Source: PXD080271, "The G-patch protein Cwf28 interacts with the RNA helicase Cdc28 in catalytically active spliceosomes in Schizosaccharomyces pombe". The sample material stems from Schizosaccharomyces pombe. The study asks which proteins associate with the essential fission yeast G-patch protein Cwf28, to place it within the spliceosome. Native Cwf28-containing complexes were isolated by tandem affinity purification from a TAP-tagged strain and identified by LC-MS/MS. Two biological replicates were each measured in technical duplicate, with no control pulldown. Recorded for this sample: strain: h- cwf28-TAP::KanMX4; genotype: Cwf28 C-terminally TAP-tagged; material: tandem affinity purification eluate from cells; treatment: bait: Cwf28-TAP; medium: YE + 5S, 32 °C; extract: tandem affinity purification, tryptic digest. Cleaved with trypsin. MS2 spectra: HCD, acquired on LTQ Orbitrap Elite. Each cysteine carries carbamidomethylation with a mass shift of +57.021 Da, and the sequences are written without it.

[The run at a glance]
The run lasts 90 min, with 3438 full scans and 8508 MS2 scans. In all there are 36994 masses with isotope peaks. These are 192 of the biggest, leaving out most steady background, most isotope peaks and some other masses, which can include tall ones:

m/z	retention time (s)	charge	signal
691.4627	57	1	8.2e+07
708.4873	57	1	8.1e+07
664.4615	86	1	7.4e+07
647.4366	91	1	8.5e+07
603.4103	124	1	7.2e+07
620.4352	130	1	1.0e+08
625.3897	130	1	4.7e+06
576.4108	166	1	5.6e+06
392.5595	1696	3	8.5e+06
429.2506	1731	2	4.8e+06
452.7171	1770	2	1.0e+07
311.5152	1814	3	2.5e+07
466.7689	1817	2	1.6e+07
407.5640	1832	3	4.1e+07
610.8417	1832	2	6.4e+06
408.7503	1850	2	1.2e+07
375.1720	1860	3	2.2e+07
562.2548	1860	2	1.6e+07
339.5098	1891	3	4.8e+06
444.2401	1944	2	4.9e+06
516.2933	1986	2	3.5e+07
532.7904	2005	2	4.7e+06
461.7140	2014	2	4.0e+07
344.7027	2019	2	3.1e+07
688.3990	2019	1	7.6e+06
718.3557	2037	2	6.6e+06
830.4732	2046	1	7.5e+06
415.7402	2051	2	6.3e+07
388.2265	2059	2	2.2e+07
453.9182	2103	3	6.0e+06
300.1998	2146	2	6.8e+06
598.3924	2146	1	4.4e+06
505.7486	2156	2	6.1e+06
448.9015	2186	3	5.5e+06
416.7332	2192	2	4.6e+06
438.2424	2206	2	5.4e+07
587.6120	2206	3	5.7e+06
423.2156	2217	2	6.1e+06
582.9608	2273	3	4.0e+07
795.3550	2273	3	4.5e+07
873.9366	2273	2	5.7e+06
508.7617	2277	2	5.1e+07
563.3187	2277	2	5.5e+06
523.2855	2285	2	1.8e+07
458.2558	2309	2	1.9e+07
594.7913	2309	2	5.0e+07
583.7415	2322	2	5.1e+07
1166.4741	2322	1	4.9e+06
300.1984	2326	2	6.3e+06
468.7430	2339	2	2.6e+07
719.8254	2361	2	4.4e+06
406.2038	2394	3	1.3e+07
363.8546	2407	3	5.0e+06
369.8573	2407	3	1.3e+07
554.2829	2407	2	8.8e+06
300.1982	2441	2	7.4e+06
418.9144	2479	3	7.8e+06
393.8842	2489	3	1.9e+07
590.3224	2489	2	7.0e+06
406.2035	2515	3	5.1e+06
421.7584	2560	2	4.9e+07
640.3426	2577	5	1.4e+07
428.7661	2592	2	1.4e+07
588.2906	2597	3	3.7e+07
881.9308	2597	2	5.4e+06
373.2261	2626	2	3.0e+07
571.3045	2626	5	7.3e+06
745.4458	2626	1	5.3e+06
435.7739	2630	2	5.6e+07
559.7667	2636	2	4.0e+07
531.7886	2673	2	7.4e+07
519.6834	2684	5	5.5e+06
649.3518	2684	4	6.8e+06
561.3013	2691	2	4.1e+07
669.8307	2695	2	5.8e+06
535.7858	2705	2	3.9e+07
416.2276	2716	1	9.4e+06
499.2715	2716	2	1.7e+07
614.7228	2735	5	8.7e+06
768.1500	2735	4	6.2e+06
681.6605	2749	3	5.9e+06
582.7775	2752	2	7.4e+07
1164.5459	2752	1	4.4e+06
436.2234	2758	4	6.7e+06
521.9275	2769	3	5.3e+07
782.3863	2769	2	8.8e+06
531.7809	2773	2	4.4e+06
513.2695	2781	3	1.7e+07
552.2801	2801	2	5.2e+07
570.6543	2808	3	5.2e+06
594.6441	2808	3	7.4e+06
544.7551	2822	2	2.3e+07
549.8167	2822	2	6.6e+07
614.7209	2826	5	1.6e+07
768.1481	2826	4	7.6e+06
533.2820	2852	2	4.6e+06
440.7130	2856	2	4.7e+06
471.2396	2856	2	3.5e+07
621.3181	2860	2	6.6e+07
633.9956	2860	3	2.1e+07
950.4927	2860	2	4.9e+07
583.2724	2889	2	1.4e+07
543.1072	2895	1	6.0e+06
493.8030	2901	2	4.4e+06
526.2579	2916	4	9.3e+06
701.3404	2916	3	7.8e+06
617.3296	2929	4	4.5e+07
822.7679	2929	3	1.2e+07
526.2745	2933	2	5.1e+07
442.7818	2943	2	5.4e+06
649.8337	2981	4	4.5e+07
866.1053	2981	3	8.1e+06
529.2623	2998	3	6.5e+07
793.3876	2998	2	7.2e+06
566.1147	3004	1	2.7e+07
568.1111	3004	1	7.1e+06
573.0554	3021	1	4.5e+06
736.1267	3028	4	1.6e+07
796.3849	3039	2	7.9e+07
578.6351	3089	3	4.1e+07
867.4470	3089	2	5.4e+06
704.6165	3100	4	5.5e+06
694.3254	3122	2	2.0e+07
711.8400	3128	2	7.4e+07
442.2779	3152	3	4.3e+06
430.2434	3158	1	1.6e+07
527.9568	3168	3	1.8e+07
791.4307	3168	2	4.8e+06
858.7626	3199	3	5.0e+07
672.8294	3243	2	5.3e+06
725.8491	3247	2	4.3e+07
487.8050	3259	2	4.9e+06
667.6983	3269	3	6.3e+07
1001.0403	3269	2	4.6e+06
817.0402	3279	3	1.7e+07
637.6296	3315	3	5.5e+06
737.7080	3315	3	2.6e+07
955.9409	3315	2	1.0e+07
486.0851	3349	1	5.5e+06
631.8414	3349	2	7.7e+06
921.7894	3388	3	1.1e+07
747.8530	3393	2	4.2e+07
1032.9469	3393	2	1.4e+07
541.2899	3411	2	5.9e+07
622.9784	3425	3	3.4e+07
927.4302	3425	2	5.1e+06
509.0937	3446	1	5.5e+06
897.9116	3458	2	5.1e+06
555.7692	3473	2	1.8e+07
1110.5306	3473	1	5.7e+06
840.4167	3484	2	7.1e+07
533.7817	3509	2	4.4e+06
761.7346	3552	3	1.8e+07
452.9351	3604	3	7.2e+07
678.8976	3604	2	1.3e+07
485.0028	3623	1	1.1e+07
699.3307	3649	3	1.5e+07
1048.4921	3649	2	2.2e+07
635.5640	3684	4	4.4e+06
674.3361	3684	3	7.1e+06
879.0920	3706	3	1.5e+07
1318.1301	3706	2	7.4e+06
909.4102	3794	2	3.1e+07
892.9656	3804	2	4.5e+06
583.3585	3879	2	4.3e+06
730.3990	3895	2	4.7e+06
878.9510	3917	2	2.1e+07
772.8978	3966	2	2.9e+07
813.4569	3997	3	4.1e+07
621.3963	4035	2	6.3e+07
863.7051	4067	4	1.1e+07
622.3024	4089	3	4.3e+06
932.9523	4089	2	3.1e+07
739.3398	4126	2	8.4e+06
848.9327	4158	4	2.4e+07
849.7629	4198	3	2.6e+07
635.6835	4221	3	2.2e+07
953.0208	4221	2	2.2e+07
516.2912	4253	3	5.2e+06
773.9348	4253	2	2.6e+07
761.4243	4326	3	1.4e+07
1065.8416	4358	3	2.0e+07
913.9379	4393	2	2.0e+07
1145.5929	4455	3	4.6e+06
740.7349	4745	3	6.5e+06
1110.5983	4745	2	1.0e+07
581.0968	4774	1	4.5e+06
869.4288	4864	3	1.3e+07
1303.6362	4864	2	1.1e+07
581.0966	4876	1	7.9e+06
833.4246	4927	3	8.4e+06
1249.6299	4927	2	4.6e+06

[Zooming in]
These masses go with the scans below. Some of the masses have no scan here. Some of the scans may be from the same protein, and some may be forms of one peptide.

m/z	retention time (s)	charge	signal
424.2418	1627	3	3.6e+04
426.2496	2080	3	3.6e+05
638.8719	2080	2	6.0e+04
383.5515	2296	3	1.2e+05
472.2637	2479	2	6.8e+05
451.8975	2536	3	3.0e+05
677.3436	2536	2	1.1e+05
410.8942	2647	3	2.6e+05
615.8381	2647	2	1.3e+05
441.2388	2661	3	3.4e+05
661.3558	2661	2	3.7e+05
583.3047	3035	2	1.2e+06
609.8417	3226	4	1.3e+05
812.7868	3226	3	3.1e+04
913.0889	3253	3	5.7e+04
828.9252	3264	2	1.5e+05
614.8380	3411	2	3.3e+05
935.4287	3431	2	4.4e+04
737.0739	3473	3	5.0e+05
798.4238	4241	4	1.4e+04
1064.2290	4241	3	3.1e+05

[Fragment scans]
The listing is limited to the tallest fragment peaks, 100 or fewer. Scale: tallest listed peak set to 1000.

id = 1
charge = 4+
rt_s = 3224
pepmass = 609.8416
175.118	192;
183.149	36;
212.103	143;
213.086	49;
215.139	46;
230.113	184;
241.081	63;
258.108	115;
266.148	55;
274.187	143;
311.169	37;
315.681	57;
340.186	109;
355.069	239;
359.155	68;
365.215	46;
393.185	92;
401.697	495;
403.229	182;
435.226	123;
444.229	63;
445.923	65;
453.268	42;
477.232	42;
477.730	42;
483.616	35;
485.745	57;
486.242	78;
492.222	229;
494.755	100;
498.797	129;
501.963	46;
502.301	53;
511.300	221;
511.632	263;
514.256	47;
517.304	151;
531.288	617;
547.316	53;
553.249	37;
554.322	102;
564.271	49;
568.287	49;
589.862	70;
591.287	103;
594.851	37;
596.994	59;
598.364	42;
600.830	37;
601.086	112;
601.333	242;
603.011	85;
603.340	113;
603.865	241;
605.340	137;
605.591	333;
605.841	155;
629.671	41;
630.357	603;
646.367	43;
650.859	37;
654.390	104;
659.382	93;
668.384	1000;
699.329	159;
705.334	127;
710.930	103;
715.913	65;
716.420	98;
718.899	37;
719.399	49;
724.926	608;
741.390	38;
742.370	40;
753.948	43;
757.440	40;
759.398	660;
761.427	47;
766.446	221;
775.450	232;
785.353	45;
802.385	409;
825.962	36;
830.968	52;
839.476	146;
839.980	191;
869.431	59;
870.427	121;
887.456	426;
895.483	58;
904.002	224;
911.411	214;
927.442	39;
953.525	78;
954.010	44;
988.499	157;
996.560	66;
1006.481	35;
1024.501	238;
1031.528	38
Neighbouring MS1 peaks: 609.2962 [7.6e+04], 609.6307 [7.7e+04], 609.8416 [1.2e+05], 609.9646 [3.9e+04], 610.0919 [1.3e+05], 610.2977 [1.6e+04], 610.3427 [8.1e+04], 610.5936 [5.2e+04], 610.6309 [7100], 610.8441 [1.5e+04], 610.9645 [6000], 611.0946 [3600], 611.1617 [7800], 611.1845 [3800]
Peak annotations: 175.118 is y1, 212.103 is int(TQ-H2O), 215.139 is int(TL), 230.113 is int(TQ), 258.108 is int(QE), 266.148 is y4 2+, 274.187 is y2, 315.681 is y5 2+, 340.186 is int(PLE), 359.155 is int(TQE), 365.215 is b10 3+, 403.229 is y3, 435.226 is y7-H2O 2+, 444.229 is y7 2+, 445.923 is b12 3+, 453.268 is int(LPLE), 483.616 is b13 3+, 485.745 is y8-H2O 2+, 486.242 is y8-NH3 2+, 494.755 is y8 2+, 498.797 is b9 2+, 514.256 is y4-NH3, 517.304 is b14 3+, 531.288 is y4, 547.316 is b10 2+, 594.851 is b11-H2O 2+, 598.364 is b5, 603.011 is b16 3+, 603.340 is b16 3+ isotope, 603.865 is b11 2+, 605.340 is precursor-H2O 4+, 605.591 is precursor-NH3 4+, 605.841 is precursor-NH3 4+ isotope, 630.357 is y5, 659.382 is b12-H2O 2+, 668.384 is b12 2+, 715.913 is b13-H2O 2+, 716.420 is b13-NH3 2+, 724.926 is b13 2+, 741.390 is y6-H2O, 742.370 is y6-NH3, 759.398 is y6, 766.446 is b14-H2O 2+, 775.450 is b14 2+, 830.968 is b15-NH3 2+, 839.476 is b15 2+, 839.980 is b15 2+ isotope, 869.431 is y7-H2O, 870.427 is y7-NH3, 887.456 is y7, 895.483 is b16-NH3 2+, 904.002 is b16 2+, 953.525 is b17 2+, 988.499 is y8
Possible identities:
1. ARIEKPSTLPLELTQEVQEVR | secure
From: Pre-mRNA-splicing factor brr2 (brr2, Q9UT24)
Further peaks fit a co-eluting peptide: VVTHMMPDLPNVGMER/3 at m/z 609.30, with 492.222 is y4, 568.287 is b5, 591.287 is y5, 699.329 is b6, 705.334 is y6, 802.385 is y7, 911.411 is b8

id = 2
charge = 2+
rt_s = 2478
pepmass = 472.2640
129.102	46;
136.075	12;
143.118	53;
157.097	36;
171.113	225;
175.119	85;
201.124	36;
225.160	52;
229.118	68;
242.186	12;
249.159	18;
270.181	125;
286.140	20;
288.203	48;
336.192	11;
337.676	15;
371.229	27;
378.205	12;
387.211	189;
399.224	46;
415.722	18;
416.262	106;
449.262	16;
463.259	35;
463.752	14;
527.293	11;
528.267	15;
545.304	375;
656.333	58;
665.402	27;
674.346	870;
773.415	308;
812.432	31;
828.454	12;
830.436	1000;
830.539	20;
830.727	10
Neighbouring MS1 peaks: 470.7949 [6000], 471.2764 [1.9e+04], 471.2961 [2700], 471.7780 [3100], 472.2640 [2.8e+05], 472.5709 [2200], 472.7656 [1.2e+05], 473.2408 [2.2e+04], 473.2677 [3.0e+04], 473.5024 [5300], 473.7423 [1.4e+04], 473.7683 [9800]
Peak annotations: 129.102 is int(GV-CO), 143.118 is a2, 157.097 is int(GV), 171.113 is b2, 175.119 is y1, 201.124 is int(VE-CO), 229.118 is int(VE), 242.186 is a3, 270.181 is b3, 286.140 is int(GVE), 288.203 is y2, 337.676 is y5 2+, 371.229 is a4, 378.205 is y6-H2O 2+, 387.211 is y6 2+, 399.224 is b4, 415.722 is y7 2+, 416.262 is y3, 463.259 is precursor-H2O 2+, 463.752 is precursor-NH3 2+, 527.293 is y4-H2O, 528.267 is b5, 545.304 is y4, 674.346 is y5, 773.415 is y6, 812.432 is y7-H2O, 830.436 is y7
Possible identities:
1. LGVEEQIR | secure
From: Pre-mRNA-splicing factor brr2 (brr2, Q9UT24)

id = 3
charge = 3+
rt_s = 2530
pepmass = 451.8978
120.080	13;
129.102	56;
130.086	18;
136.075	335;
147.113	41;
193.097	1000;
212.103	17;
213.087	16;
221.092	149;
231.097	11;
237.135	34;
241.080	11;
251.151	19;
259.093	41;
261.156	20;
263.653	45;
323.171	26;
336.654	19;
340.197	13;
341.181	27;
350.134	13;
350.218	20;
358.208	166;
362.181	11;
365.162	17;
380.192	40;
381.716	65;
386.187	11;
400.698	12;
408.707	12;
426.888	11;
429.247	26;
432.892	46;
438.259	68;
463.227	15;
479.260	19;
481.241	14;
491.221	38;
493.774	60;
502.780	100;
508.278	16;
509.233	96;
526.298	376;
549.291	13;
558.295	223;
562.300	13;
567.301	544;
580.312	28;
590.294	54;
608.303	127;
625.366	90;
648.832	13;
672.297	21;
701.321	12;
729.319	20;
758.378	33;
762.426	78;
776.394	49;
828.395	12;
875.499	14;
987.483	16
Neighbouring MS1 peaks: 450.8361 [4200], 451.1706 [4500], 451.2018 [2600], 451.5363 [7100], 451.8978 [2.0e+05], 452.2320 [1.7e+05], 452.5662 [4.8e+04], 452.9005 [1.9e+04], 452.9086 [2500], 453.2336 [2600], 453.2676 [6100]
Peak annotations: 129.102 is y1-H2O, 130.086 is y1-NH3, 136.075 is imm. Y, 147.113 is y1, 193.097 is a2, 212.103 is int(PN), 221.092 is b2, 231.097 is int(EE-CO), 237.135 is int(HV), 241.080 is int(EE-H2O), 251.151 is int(IH), 259.093 is int(EE), 261.156 is y2, 263.653 is y5 2+, 340.197 is y3-H2O, 341.181 is y3-NH3, 350.134 is b3, 350.218 is int(IHV), 358.208 is y3, 362.181 is int(EIH-H2O), 365.162 is b6 2+, 380.192 is int(EIH), 381.716 is y7 2+, 429.247 is y4, 432.892 is y11 3+, 438.259 is y8 2+, 463.227 is b8 2+, 479.260 is int(EIHV), 493.774 is y9-H2O 2+, 502.780 is y9 2+, 509.233 is int(EEIH), 526.298 is y5, 558.295 is y10-H2O 2+, 567.301 is y10 2+, 625.366 is y6, 648.832 is y11 2+, 701.321 is a6, 729.319 is b6, 762.426 is y7, 828.395 is b7
Possible identities:
1. GYEEIHVPAPNK | secure
From: Pre-mRNA-splicing factor brr2 (brr2, Q9UT24)

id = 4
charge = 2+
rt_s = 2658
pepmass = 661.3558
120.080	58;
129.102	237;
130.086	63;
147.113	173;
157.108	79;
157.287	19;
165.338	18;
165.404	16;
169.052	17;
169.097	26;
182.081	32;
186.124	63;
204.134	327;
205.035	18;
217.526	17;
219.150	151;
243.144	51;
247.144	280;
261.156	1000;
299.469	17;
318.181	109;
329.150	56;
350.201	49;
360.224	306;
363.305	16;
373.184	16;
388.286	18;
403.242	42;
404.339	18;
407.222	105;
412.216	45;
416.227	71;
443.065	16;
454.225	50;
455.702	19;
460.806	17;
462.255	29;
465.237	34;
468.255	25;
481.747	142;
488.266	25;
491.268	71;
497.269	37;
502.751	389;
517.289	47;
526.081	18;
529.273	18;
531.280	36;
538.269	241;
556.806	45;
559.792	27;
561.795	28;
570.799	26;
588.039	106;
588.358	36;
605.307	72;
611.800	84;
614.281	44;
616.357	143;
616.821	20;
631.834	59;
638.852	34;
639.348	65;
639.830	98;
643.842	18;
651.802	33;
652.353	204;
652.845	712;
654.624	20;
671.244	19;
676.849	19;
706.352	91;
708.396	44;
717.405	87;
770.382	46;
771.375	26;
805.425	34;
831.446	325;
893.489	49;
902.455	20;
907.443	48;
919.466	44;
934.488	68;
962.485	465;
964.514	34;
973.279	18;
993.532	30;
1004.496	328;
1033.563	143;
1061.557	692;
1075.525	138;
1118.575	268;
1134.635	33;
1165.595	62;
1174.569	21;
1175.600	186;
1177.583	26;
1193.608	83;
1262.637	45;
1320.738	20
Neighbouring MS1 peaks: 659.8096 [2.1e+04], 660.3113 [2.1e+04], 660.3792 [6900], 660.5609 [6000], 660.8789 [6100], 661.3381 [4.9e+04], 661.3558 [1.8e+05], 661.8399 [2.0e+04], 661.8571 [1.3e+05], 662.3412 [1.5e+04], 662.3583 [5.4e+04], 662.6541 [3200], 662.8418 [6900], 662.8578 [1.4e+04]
Peak annotations: 120.080 is imm. F, 129.102 is y1-H2O, 130.086 is y1-NH3, 147.113 is y1, 186.124 is y2-H2O, 204.134 is y2, 219.150 is int(FV-CO), 243.144 is y3-H2O, 247.144 is int(FV), 261.156 is y3, 350.201 is b6-H2O 2+, 360.224 is y4, 403.242 is b3, 407.222 is b7-H2O 2+, 416.227 is b7 2+, 481.747 is b8 2+, 491.268 is y5, 517.289 is b4, 531.280 is b9 2+, 559.792 is b10 2+, 588.358 is a5, 605.307 is y6, 616.357 is b5, 652.353 is precursor-H2O 2+, 652.845 is precursor-NH3 2+, 706.352 is y7, 717.405 is b6, 805.425 is y8, 831.446 is b7, 919.466 is y9, 934.488 is a8, 962.485 is b8, 1033.563 is a9, 1061.557 is b9, 1118.575 is b10, 1165.595 is y11, 1175.600 is b11
Possible identities:
1. RFVNVTNMVGGK | secure
From: Small ribosomal subunit protein eS30A (rps3001, P0CT62)

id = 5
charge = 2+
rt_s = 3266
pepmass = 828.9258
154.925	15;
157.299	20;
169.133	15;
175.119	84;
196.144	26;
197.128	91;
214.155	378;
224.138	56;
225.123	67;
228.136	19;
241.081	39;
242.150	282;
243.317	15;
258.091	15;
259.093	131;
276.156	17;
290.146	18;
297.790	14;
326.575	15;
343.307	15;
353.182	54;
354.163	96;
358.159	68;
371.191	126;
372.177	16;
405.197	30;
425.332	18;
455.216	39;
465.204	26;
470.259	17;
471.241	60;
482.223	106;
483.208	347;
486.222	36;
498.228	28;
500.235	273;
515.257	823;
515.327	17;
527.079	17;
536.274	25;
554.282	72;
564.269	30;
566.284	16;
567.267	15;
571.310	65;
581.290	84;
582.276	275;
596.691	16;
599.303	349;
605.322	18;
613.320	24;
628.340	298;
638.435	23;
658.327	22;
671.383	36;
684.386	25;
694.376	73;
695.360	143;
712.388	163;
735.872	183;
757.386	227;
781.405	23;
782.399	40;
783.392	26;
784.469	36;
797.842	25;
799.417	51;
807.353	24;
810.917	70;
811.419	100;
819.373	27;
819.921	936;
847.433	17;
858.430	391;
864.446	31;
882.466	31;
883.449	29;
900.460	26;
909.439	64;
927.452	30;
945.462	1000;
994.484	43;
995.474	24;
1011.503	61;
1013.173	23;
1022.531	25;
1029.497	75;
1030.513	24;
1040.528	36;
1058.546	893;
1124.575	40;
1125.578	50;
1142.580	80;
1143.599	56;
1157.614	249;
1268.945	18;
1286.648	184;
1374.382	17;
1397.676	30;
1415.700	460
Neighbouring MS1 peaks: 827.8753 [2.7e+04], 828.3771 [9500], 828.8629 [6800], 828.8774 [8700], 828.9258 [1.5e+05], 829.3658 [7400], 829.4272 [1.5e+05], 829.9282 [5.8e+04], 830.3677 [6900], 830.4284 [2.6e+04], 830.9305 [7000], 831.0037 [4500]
Peak annotations: 175.119 is y1, 214.155 is a2, 224.138 is b2-H2O, 225.123 is b2-NH3, 241.081 is int(EE-H2O), 242.150 is b2, 259.093 is int(EE), 290.146 is y2, 353.182 is b3-H2O, 354.163 is b3-NH3, 358.159 is int(EEV), 371.191 is b3, 372.177 is int(IEE), 471.241 is int(IEEV), 482.223 is b4-H2O, 483.208 is b4-NH3, 498.228 is y4-NH3, 500.235 is b4, 515.257 is y4, 571.310 is a5, 581.290 is b5-H2O, 582.276 is b5-NH3, 599.303 is b5, 628.340 is y5, 694.376 is b6-H2O, 695.360 is b6-NH3, 712.388 is b6, 757.386 is y6, 781.405 is b7-H2O, 782.399 is b7-NH3, 799.417 is b7, 819.921 is precursor-H2O 2+, 858.430 is y7, 900.460 is b8, 927.452 is y8-H2O, 945.462 is y8, 1011.503 is b9-H2O, 1040.528 is y9-H2O, 1058.546 is y9, 1124.575 is b10-H2O, 1125.578 is b10-H2O isotope, 1157.614 is y10, 1286.648 is y11, 1415.700 is y12
Possible identities:
1. QIEEVLSTELPQDR | secure
From: Pre-mRNA-splicing factor brr2 (brr2, Q9UT24)

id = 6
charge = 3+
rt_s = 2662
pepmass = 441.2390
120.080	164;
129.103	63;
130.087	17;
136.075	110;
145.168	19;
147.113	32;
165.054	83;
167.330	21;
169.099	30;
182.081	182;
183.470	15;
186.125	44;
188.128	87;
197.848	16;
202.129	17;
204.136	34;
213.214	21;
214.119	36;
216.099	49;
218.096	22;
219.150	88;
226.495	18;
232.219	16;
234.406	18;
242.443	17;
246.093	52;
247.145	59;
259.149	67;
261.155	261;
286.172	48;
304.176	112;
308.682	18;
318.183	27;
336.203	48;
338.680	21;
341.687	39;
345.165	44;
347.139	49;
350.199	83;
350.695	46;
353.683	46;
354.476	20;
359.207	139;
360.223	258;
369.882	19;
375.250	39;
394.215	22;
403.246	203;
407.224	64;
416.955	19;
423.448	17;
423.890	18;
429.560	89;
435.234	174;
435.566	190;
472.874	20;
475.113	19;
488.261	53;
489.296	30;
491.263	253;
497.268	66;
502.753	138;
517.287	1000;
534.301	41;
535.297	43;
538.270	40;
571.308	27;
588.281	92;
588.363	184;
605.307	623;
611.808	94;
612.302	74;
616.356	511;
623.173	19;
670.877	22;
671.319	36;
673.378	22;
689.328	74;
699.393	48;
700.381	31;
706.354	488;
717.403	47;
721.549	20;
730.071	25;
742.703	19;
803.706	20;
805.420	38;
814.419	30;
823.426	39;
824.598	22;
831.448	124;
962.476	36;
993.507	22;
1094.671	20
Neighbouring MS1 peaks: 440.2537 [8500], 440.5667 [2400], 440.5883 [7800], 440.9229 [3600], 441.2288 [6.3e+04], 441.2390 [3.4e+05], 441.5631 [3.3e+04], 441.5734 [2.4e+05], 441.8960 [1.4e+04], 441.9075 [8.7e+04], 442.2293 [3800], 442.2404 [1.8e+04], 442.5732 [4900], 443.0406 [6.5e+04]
Same neutral mass as scan 4, in a different charge state and at about the same time. Shared peaks include scan 4's y1, y2, y3, y4, y5, y6, y7 and y8.
Peak annotations: 120.080 is imm. F, 129.103 is y1-H2O, 130.087 is y1-NH3, 147.113 is y1, 186.125 is y2-H2O, 202.129 is b3 2+, 204.136 is y2, 214.119 is int(VN), 216.099 is int(TN), 218.096 is int(NM-CO), 219.150 is int(FV-CO), 246.093 is int(NM), 247.145 is int(FV), 259.149 is b4 2+, 261.155 is y3, 304.176 is b2, 308.682 is b5 2+, 345.165 is y7-NH3 2+, 347.139 is int(TNM), 350.199 is b6-H2O 2+, 350.695 is b6-NH3 2+, 353.683 is y7 2+, 359.207 is b6 2+, 360.223 is y4, 375.250 is a3, 394.215 is y8-H2O 2+, 403.246 is b3, 407.224 is b7-H2O 2+, 435.234 is precursor-H2O 3+, 435.566 is precursor-NH3 3+, 489.296 is a4, 491.263 is y5, 517.287 is b4, 588.281 is y6-NH3, 588.363 is a5, 605.307 is y6, 616.356 is b5, 689.328 is y7-NH3, 699.393 is b6-H2O, 700.381 is b6-NH3, 706.354 is y7, 717.403 is b6, 805.420 is y8, 814.419 is b7-NH3, 831.448 is b7, 962.476 is b8
Possible identities:
1. RFVNVTNMVGGK | secure
From: Small ribosomal subunit protein eS30A (rps3001, P0CT62)

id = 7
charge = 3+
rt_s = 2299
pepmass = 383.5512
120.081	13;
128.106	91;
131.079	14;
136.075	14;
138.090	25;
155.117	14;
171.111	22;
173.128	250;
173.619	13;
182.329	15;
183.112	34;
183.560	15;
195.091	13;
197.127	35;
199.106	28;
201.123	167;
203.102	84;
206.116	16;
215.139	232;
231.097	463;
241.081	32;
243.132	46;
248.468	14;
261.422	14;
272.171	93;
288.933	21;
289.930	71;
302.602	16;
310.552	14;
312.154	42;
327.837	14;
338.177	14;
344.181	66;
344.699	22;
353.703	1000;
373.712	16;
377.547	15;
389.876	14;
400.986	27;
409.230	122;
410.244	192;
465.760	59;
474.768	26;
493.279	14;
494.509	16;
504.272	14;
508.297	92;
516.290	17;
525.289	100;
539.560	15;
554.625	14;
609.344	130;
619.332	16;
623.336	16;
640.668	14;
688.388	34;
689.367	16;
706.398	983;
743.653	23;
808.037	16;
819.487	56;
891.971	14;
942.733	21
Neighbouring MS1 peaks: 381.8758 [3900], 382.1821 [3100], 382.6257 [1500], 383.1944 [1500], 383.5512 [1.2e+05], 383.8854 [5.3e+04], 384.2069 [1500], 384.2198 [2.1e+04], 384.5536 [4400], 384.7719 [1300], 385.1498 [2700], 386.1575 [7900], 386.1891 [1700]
Peak annotations: 171.111 is int(PT-CO), 173.128 is a2, 183.112 is b2-H2O, 199.106 is int(PT), 201.123 is b2, 203.102 is int(TE-CO), 215.139 is int(EI-CO), 231.097 is int(TE), 243.132 is int(EI), 272.171 is y2, 312.154 is b3-H2O, 344.181 is int(TEI), 344.699 is y6-H2O 2+, 353.703 is y6 2+, 377.547 is precursor-H2O 3+, 409.230 is y3, 410.244 is y7 2+, 465.760 is y8-H2O 2+, 474.768 is y8 2+, 508.297 is y4, 525.289 is y9 2+, 609.344 is y5, 623.336 is b6-H2O, 688.388 is y6-H2O, 689.367 is y6-NH3, 706.398 is y6, 819.487 is y7
Possible identities:
1. VTEIPTVHPR | secure
From: Pre-mRNA-splicing factor brr2 (brr2, Q9UT24)

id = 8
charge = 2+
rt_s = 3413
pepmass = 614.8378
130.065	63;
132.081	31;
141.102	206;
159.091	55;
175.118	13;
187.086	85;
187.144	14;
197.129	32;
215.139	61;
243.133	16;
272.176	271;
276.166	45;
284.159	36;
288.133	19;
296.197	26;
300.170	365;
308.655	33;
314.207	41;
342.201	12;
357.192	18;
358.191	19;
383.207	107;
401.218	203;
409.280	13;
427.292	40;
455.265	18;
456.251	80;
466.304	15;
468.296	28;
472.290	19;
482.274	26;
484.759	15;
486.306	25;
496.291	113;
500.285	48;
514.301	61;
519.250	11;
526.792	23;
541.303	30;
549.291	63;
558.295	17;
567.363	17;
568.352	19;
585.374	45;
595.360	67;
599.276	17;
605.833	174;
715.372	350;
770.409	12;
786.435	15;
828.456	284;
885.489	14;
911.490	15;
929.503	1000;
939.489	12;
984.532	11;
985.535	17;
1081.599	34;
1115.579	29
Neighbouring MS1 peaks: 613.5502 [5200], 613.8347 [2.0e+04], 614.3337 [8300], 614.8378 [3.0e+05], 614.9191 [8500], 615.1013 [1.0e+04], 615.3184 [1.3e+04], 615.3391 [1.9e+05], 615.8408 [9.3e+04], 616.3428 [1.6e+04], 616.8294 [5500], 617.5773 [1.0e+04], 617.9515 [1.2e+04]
Peak annotations: 159.091 is imm. W, 175.118 is y1, 187.144 is int(TL-CO), 197.129 is int(VP), 215.139 is int(TL), 272.176 is a2, 276.166 is y2, 288.133 is int(WT), 296.197 is int(TLV-H2O), 300.170 is b2, 308.655 is y5 2+, 314.207 is int(TLV), 358.191 is y6 2+, 383.207 is b3-H2O, 401.218 is b3, 456.251 is y8-H2O 2+, 486.306 is a4, 496.291 is b4-H2O, 500.285 is int(WTLV), 514.301 is b4, 519.250 is y4, 549.291 is y9-H2O 2+, 558.295 is y9 2+, 595.360 is b5-H2O, 599.276 is y5-NH3, 605.833 is precursor-H2O 2+, 715.372 is y6, 828.456 is y7, 911.490 is y8-H2O, 929.503 is y8, 1115.579 is y9
Possible identities:
1. LWTLVPNETR | secure
From: Large ribosomal subunit protein uL15B (rpl2801, P57728)

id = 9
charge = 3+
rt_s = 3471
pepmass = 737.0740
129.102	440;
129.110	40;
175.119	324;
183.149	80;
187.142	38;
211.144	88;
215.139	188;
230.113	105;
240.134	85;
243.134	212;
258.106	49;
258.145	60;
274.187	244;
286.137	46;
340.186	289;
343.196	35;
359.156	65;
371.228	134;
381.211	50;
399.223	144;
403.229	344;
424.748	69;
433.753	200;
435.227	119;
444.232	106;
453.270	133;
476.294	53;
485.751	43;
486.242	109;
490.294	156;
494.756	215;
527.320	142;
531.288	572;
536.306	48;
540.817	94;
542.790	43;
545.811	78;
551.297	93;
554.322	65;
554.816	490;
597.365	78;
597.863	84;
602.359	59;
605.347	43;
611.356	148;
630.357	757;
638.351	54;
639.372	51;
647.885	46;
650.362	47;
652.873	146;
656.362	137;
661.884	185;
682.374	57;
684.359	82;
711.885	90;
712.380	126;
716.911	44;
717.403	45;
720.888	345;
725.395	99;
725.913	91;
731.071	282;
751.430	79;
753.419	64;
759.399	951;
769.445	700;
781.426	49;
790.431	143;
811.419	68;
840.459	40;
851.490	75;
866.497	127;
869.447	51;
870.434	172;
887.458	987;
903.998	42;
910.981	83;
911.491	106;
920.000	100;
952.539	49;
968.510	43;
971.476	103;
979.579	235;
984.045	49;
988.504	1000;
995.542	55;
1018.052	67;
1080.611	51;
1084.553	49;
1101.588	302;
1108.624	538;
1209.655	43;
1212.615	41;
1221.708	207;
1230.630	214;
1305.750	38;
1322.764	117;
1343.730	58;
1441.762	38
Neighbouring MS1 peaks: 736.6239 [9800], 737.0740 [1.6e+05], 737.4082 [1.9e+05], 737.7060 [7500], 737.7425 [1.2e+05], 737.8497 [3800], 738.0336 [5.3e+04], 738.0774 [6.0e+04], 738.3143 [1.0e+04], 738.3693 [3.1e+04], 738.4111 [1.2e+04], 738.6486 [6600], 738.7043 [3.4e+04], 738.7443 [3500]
Compared with scan 1, the neutral mass is about 227.14 Da lighter. Shared peaks include that scan's y3, y4, y5, y6, y7, y7 2+, y8 and y8 2+. Moved by the same mass, divided by the ion's charge: scan 1's b5 to 371.228 (b3 here), b10 2+ to 433.753 (b8 2+ here), b11 2+ to 490.294 (b9 2+ here), b12 2+ to 554.816 (b10 2+ here), b13 2+ to 611.356 (b11 2+ here).
Peak annotations: 175.119 is y1, 183.149 is int(LP-CO), 211.144 is int(LP), 215.139 is a2, 230.113 is int(TQ), 240.134 is int(EK-H2O), 243.134 is b2, 258.106 is int(QE), 258.145 is int(EK), 274.187 is y2, 286.137 is int(PST), 340.186 is int(PLE), 343.196 is int(LTQ), 359.156 is int(TQE), 371.228 is b3, 399.223 is int(PSTL), 403.229 is y3, 424.748 is b8-H2O 2+, 433.753 is b8 2+, 435.227 is y7-H2O 2+, 444.232 is y7 2+, 453.270 is int(LPLE), 485.751 is y8-H2O 2+, 486.242 is y8-NH3 2+, 490.294 is b9 2+, 494.756 is y8 2+, 531.288 is y4, 542.790 is y9-NH3 2+, 545.811 is b10-H2O 2+, 551.297 is y9 2+, 554.322 is int(PLELT), 554.816 is b10 2+, 602.359 is b11-H2O 2+, 611.356 is b11 2+, 630.357 is y5, 638.351 is b6-H2O, 652.873 is b12-H2O 2+, 656.362 is b6, 661.884 is b12 2+, 682.374 is int(PLELTQ), 711.885 is y12-H2O 2+, 712.380 is y12-NH3 2+, 716.911 is b13-H2O 2+, 717.403 is b13-NH3 2+, 720.888 is y12 2+, 725.913 is b13 2+, 731.071 is precursor-H2O 3+, 751.430 is b7-H2O, 759.399 is y6, 769.445 is b7, 781.426 is b14-H2O 2+, 790.431 is b14 2+, 866.497 is b8, 869.447 is y7-H2O, 870.434 is y7-NH3, 887.458 is y7, 903.998 is b16 2+, 920.000 is y16 2+, 968.510 is b17 2+, 971.476 is y8-NH3, 979.579 is b9, 984.045 is y17 2+, 988.504 is y8, 1018.052 is b18 2+, 1084.553 is y9-NH3, 1101.588 is y9, 1108.624 is b10, 1212.615 is y10-H2O, 1221.708 is b11, 1230.630 is y10, 1322.764 is b12
Possible identities:
1. IEKPSTLPLELTQEVQEVR | secure
From: Pre-mRNA-splicing factor brr2 (brr2, Q9UT24)

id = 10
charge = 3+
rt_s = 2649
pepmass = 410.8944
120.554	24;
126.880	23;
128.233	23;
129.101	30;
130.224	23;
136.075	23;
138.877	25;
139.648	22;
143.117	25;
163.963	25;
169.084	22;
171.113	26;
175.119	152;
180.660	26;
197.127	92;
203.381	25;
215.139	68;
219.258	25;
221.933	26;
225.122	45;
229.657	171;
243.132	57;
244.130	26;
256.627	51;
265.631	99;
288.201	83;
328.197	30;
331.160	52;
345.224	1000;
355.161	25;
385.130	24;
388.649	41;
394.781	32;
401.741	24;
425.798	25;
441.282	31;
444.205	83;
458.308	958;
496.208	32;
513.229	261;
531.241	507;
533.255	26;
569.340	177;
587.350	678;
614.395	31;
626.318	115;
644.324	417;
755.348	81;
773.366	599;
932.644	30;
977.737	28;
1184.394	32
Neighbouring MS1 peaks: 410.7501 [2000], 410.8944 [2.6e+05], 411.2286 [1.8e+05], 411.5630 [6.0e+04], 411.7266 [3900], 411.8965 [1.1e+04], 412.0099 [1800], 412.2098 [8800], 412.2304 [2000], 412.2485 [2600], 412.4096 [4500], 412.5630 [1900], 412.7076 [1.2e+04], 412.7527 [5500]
Peak annotations: 143.117 is int(IG-CO), 171.113 is int(IG), 175.119 is y1, 215.139 is int(LE-CO), 225.122 is int(LE-H2O), 229.657 is y4 2+, 243.132 is int(LE), 244.130 is b2, 288.201 is y2, 328.197 is y3-NH3, 345.224 is y3, 441.282 is y4-NH3, 444.205 is b4, 458.308 is y4, 513.229 is b5-H2O, 531.241 is b5, 569.340 is y5-H2O, 587.350 is y5, 626.318 is b6-H2O, 644.324 is b6, 755.348 is b7-H2O, 773.366 is b7
Possible identities:
1. KDAESLEIGIR | secure
From: Pre-mRNA-splicing factor brr2 (brr2, Q9UT24)

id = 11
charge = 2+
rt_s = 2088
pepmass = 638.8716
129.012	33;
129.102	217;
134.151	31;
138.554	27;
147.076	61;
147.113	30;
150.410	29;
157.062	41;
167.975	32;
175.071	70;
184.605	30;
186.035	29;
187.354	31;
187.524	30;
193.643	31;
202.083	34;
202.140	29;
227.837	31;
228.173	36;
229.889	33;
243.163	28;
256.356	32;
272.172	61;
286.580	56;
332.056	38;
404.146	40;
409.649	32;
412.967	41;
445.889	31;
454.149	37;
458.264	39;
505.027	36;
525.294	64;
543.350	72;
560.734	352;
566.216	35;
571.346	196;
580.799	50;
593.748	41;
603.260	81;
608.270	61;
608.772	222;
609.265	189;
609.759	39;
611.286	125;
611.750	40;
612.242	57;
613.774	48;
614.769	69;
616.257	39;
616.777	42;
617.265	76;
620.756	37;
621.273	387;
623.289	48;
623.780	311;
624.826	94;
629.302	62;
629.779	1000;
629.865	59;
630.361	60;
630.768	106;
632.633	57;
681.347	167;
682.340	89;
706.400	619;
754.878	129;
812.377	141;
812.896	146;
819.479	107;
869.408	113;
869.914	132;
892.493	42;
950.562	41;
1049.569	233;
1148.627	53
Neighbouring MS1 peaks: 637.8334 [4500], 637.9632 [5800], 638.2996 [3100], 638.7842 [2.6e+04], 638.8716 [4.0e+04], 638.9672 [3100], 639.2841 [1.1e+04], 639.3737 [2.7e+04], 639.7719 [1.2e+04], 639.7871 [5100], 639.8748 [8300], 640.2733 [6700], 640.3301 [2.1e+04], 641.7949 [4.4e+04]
Against scan 7, this peptide measures about 128.10 Da heavier. Recurring here: that scan's y2, y6, y7 and y9 2+.
Peak annotations: 228.173 is b2, 272.172 is y2, 458.264 is b4, 525.294 is y9 2+, 543.350 is a5, 571.346 is b5, 629.865 is precursor-H2O 2+, 630.361 is precursor-NH3 2+, 706.400 is y6, 819.479 is y7, 1049.569 is y9, 1148.627 is y10
Possible identities:
1. KVTEIPTVHPR | secure
From: Pre-mRNA-splicing factor brr2 (brr2, Q9UT24)

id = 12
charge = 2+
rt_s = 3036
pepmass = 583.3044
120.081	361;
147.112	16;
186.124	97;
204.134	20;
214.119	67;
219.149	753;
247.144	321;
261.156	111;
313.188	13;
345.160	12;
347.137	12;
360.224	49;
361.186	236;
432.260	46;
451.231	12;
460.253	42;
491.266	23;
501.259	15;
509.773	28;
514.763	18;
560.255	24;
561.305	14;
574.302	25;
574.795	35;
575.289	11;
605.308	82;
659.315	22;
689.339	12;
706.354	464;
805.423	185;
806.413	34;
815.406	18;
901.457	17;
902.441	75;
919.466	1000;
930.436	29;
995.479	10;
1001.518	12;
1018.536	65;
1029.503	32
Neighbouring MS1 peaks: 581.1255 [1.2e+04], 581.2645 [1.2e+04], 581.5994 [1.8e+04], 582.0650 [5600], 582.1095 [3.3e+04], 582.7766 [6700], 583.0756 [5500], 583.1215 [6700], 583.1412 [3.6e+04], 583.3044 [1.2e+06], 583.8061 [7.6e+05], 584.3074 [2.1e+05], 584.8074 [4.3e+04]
Relative to scan 6, the neutral mass is about 156.10 Da lighter. Recurring here: scan 6's y1, y2, y3, y4, y5, y6, y7 and y8. Shifted by that mass: scan 6's b3 to 247.144 (b2 here), b4 to 361.186 (b3 here), b5 to 460.253 (b4 here), b6 to 561.305 (b5 here).
Peak annotations: 120.081 is imm. F, 147.112 is y1, 186.124 is y2-H2O, 204.134 is y2, 214.119 is int(VN), 219.149 is a2, 247.144 is b2, 261.156 is y3, 313.188 is int(VNV), 345.160 is int(NMV), 347.137 is int(TNM), 360.224 is y4, 361.186 is b3, 432.260 is a4, 451.231 is y9-H2O 2+, 460.253 is b4, 491.266 is y5, 501.259 is y10-NH3 2+, 509.773 is y10 2+, 561.305 is b5, 574.302 is precursor-H2O 2+, 574.795 is precursor-NH3 2+, 605.308 is y6, 706.354 is y7, 805.423 is y8, 901.457 is y9-H2O, 902.441 is y9-NH3, 919.466 is y9, 1018.536 is y10
Possible identities:
1. FVNVTNMVGGK | secure
From: Small ribosomal subunit protein eS30A (rps3001, P0CT62)

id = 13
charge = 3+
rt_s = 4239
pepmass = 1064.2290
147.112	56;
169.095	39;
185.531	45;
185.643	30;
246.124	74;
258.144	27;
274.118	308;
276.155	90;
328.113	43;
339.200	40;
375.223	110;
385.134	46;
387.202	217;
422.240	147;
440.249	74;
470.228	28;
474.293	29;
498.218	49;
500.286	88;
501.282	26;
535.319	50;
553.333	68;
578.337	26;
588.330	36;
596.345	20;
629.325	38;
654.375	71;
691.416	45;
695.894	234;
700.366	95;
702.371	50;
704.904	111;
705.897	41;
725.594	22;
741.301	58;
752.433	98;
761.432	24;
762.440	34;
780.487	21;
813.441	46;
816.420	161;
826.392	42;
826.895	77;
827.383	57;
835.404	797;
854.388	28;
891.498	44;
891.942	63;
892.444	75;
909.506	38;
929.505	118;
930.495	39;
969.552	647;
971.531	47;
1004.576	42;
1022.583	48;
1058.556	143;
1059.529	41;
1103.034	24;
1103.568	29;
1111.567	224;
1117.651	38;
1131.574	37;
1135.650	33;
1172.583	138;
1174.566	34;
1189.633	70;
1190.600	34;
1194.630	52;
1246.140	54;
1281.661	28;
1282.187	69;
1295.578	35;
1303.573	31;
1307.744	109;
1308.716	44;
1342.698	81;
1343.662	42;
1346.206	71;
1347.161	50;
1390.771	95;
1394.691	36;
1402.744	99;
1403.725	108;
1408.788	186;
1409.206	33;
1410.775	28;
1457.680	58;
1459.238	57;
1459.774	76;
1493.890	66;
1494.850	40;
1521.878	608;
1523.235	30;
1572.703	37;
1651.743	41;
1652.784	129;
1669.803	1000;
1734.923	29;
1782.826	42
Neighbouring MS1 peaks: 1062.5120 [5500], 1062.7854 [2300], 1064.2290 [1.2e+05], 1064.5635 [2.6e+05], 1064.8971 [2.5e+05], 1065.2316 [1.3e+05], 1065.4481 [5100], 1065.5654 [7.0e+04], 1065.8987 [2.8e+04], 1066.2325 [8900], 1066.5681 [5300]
Peak annotations: 147.112 is y1, 246.124 is a2, 258.144 is y2-H2O, 274.118 is b2, 276.155 is y2, 328.113 is int(PDD), 339.200 is int(PGAI), 375.223 is y3, 385.134 is int(PDDG), 387.202 is b3, 440.249 is int(PGAIT), 474.293 is y4, 498.218 is int(PDDGL), 500.286 is b4, 553.333 is int(PGAITI), 588.330 is y5, 629.325 is b5, 654.375 is b12 2+, 695.894 is b13-H2O 2+, 700.366 is b6, 702.371 is y6, 704.904 is b13 2+, 752.433 is b14-H2O 2+, 761.432 is b14 2+, 813.441 is b7, 816.420 is y7, 826.392 is y15-H2O 2+, 826.895 is y15-NH3 2+, 835.404 is y15 2+, 891.942 is y16 2+, 892.444 is y16 2+ isotope, 929.505 is y8, 969.552 is b8, 1058.556 is y9, 1103.034 is y21-NH3 2+, 1111.567 is y21 2+, 1131.574 is b21 2+, 1172.583 is y10, 1189.633 is y22 2+, 1246.140 is y23 2+, 1281.661 is y24 2+, 1307.744 is b12, 1342.698 is y12, 1346.206 is y25 2+, 1390.771 is b13-H2O, 1402.744 is y26 2+, 1408.788 is b13, 1493.890 is a14, 1521.878 is b14, 1652.784 is y15-NH3, 1669.803 is y15
Possible identities:
1. SWILEALRPGAITIPDDGLNELNNNVVEK | secure
From: Pre-mRNA-splicing factor brr2 (brr2, Q9UT24)

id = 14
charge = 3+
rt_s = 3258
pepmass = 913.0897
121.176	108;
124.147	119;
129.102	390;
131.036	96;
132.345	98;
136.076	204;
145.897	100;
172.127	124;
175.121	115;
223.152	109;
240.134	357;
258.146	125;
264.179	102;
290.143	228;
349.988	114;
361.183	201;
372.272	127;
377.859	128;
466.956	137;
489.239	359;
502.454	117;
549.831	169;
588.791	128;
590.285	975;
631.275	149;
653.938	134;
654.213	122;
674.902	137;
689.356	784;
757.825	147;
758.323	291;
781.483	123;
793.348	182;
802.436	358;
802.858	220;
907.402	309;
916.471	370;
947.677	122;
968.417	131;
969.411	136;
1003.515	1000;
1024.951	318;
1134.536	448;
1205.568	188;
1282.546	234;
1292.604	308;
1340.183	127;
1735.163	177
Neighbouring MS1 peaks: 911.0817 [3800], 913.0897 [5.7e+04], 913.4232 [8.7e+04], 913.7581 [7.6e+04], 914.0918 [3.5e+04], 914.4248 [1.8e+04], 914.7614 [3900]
Peak annotations: 136.076 is imm. Y, 175.121 is y1, 240.134 is b2-H2O, 258.146 is b2, 290.143 is y2, 361.183 is y3, 489.239 is y4, 590.285 is y5, 689.356 is y6, 757.825 is b13-H2O 2+, 758.323 is b13-NH3 2+, 793.348 is b14-H2O 2+, 802.436 is y7, 907.402 is precursor-NH3 3+, 916.471 is y8, 968.417 is b17 2+, 1003.515 is y9, 1024.951 is b18 2+, 1134.536 is y10, 1282.546 is b11, 1292.604 is y12
Possible identities:
1. EKPNYGQSQYSYSAMSNLVTQADR | secure
From: Pre-mRNA-splicing factor brr2 (brr2, Q9UT24)

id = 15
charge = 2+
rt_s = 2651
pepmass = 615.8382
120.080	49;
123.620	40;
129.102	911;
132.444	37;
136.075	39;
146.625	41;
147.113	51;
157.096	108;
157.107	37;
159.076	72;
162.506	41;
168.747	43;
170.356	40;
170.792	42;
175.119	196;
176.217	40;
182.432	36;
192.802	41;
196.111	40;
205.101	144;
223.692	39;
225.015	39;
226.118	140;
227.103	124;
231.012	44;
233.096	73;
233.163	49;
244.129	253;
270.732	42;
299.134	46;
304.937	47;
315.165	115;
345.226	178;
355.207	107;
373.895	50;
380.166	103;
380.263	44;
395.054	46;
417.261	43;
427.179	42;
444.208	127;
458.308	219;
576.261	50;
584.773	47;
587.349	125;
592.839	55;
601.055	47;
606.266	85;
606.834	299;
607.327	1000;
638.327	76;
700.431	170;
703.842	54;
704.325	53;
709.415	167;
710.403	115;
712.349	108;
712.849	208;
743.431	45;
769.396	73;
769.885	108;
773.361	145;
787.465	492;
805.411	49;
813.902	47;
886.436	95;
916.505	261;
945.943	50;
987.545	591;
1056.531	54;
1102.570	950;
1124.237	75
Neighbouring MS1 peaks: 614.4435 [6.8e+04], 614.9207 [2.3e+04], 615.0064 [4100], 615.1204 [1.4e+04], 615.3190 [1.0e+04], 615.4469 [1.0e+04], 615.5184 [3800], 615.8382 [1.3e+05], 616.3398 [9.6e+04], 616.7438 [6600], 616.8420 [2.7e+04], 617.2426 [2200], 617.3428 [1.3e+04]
Same neutral mass as scan 10, in a different charge state and at about the same time. The peaks in common include scan 10's b2, b4, b7, y1, y3, y4 and y5.
Peak annotations: 157.107 is y1-H2O, 175.119 is y1, 226.118 is b2-H2O, 227.103 is b2-NH3, 244.129 is b2, 315.165 is b3, 345.226 is y3, 427.179 is b4-NH3, 444.208 is b4, 458.308 is y4, 587.349 is y5, 606.834 is precursor-H2O 2+, 607.327 is precursor-NH3 2+, 700.431 is y6, 773.361 is b7, 787.465 is y7, 886.436 is b8, 916.505 is y8, 987.545 is y9, 1102.570 is y10
Possible identities:
1. KDAESLEIGIR | secure
From: Pre-mRNA-splicing factor brr2 (brr2, Q9UT24)

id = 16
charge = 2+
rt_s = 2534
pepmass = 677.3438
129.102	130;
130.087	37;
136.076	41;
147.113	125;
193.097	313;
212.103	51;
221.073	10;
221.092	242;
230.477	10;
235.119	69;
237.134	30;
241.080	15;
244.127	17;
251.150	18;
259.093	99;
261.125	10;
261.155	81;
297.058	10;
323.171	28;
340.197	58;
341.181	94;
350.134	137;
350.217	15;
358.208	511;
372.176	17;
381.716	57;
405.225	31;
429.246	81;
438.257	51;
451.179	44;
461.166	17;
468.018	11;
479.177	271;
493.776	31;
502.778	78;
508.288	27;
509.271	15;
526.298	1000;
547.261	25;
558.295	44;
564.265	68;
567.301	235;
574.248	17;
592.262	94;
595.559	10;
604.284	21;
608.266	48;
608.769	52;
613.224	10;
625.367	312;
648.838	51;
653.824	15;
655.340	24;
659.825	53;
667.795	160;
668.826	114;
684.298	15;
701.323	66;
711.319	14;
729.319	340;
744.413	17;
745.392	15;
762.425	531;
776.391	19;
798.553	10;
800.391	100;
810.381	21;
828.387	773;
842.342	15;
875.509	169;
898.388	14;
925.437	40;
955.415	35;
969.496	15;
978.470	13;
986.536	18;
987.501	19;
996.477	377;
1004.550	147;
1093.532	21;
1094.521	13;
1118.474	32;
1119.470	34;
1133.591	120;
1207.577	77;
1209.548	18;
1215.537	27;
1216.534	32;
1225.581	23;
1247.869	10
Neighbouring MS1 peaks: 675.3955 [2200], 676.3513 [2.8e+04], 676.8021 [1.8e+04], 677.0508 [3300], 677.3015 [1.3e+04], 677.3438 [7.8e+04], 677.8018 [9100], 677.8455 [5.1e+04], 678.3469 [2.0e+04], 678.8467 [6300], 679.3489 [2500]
Same neutral mass as scan 3, at another charge and at about the same time. The peaks in common include that scan's y5, y6, y7, y7 2+, y8 2+, y9 2+, y10 2+ and y11 2+.
Peak annotations: 129.102 is y1-H2O, 130.087 is y1-NH3, 136.076 is imm. Y, 147.113 is y1, 193.097 is a2, 212.103 is int(PN), 221.092 is b2, 237.134 is int(HV), 241.080 is int(EE-H2O), 244.127 is y2-NH3, 251.150 is int(IH), 259.093 is int(EE), 261.155 is y2, 340.197 is y3-H2O, 341.181 is y3-NH3, 350.134 is b3, 350.217 is int(IHV), 358.208 is y3, 372.176 is int(EEI), 381.716 is y7 2+, 405.225 is int(HVPA), 429.246 is y4, 438.257 is y8 2+, 451.179 is a4, 461.166 is b4-H2O, 479.177 is b4, 493.776 is y9-H2O 2+, 502.778 is y9 2+, 509.271 is y5-NH3, 526.298 is y5, 558.295 is y10-H2O 2+, 564.265 is a5, 567.301 is y10 2+, 574.248 is b5-H2O, 592.262 is b5, 604.284 is b11 2+, 625.367 is y6, 648.838 is y11 2+, 668.826 is precursor-NH3 2+, 701.323 is a6, 729.319 is b6, 745.392 is y7-NH3, 762.425 is y7, 800.391 is a7, 810.381 is b7-H2O, 828.387 is b7, 875.509 is y8, 925.437 is b8, 978.470 is b9-H2O, 986.536 is y9-H2O, 996.477 is b9, 1004.550 is y9, 1093.532 is b10, 1133.591 is y10, 1207.577 is b11
Possible identities:
1. GYEEIHVPAPNK | secure
From: Pre-mRNA-splicing factor brr2 (brr2, Q9UT24)

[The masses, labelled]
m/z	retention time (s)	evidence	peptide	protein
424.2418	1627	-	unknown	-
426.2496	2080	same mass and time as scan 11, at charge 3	KVTEIPTVHPR	brr2
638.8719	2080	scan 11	KVTEIPTVHPR	brr2
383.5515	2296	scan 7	VTEIPTVHPR	brr2
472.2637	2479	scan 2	LGVEEQIR	brr2
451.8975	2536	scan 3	GYEEIHVPAPNK	brr2
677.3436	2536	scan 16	GYEEIHVPAPNK	brr2
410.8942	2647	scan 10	KDAESLEIGIR	brr2
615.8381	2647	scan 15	KDAESLEIGIR	brr2
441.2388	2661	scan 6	RFVNVTNMVGGK	rps3001
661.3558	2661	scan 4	RFVNVTNMVGGK	rps3001
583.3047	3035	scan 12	FVNVTNMVGGK	rps3001
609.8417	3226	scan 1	ARIEKPSTLPLELTQEVQEVR	brr2
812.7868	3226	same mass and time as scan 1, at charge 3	ARIEKPSTLPLELTQEVQEVR	brr2
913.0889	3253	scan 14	EKPNYGQSQYSYSAMSNLVTQADR	brr2
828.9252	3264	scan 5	QIEEVLSTELPQDR	brr2
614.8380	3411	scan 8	LWTLVPNETR	rpl2801
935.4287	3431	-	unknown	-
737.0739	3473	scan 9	IEKPSTLPLELTQEVQEVR	brr2
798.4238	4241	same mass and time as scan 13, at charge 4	SWILEALRPGAITIPDDGLNELNNNVVEK	brr2
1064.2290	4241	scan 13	SWILEALRPGAITIPDDGLNELNNNVVEK	brr2

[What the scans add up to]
- Scans 1, 2, 3, 5, 7, 9, 10, 11, 13, 14, 15 and 16: 10 peptides of Pre-mRNA-splicing factor brr2 (brr2, Q9UT24). These scans cover residues 21-44, 74-94, 98-108, 185-198, 289-299, 382-389, 394-422 and 480-491 of its 2176 residues.
- Scans 4, 6 and 12: 2 peptides of Small ribosomal subunit protein eS30A (rps3001, P0CT62). These scans cover residues 43-54 of its 61 residues.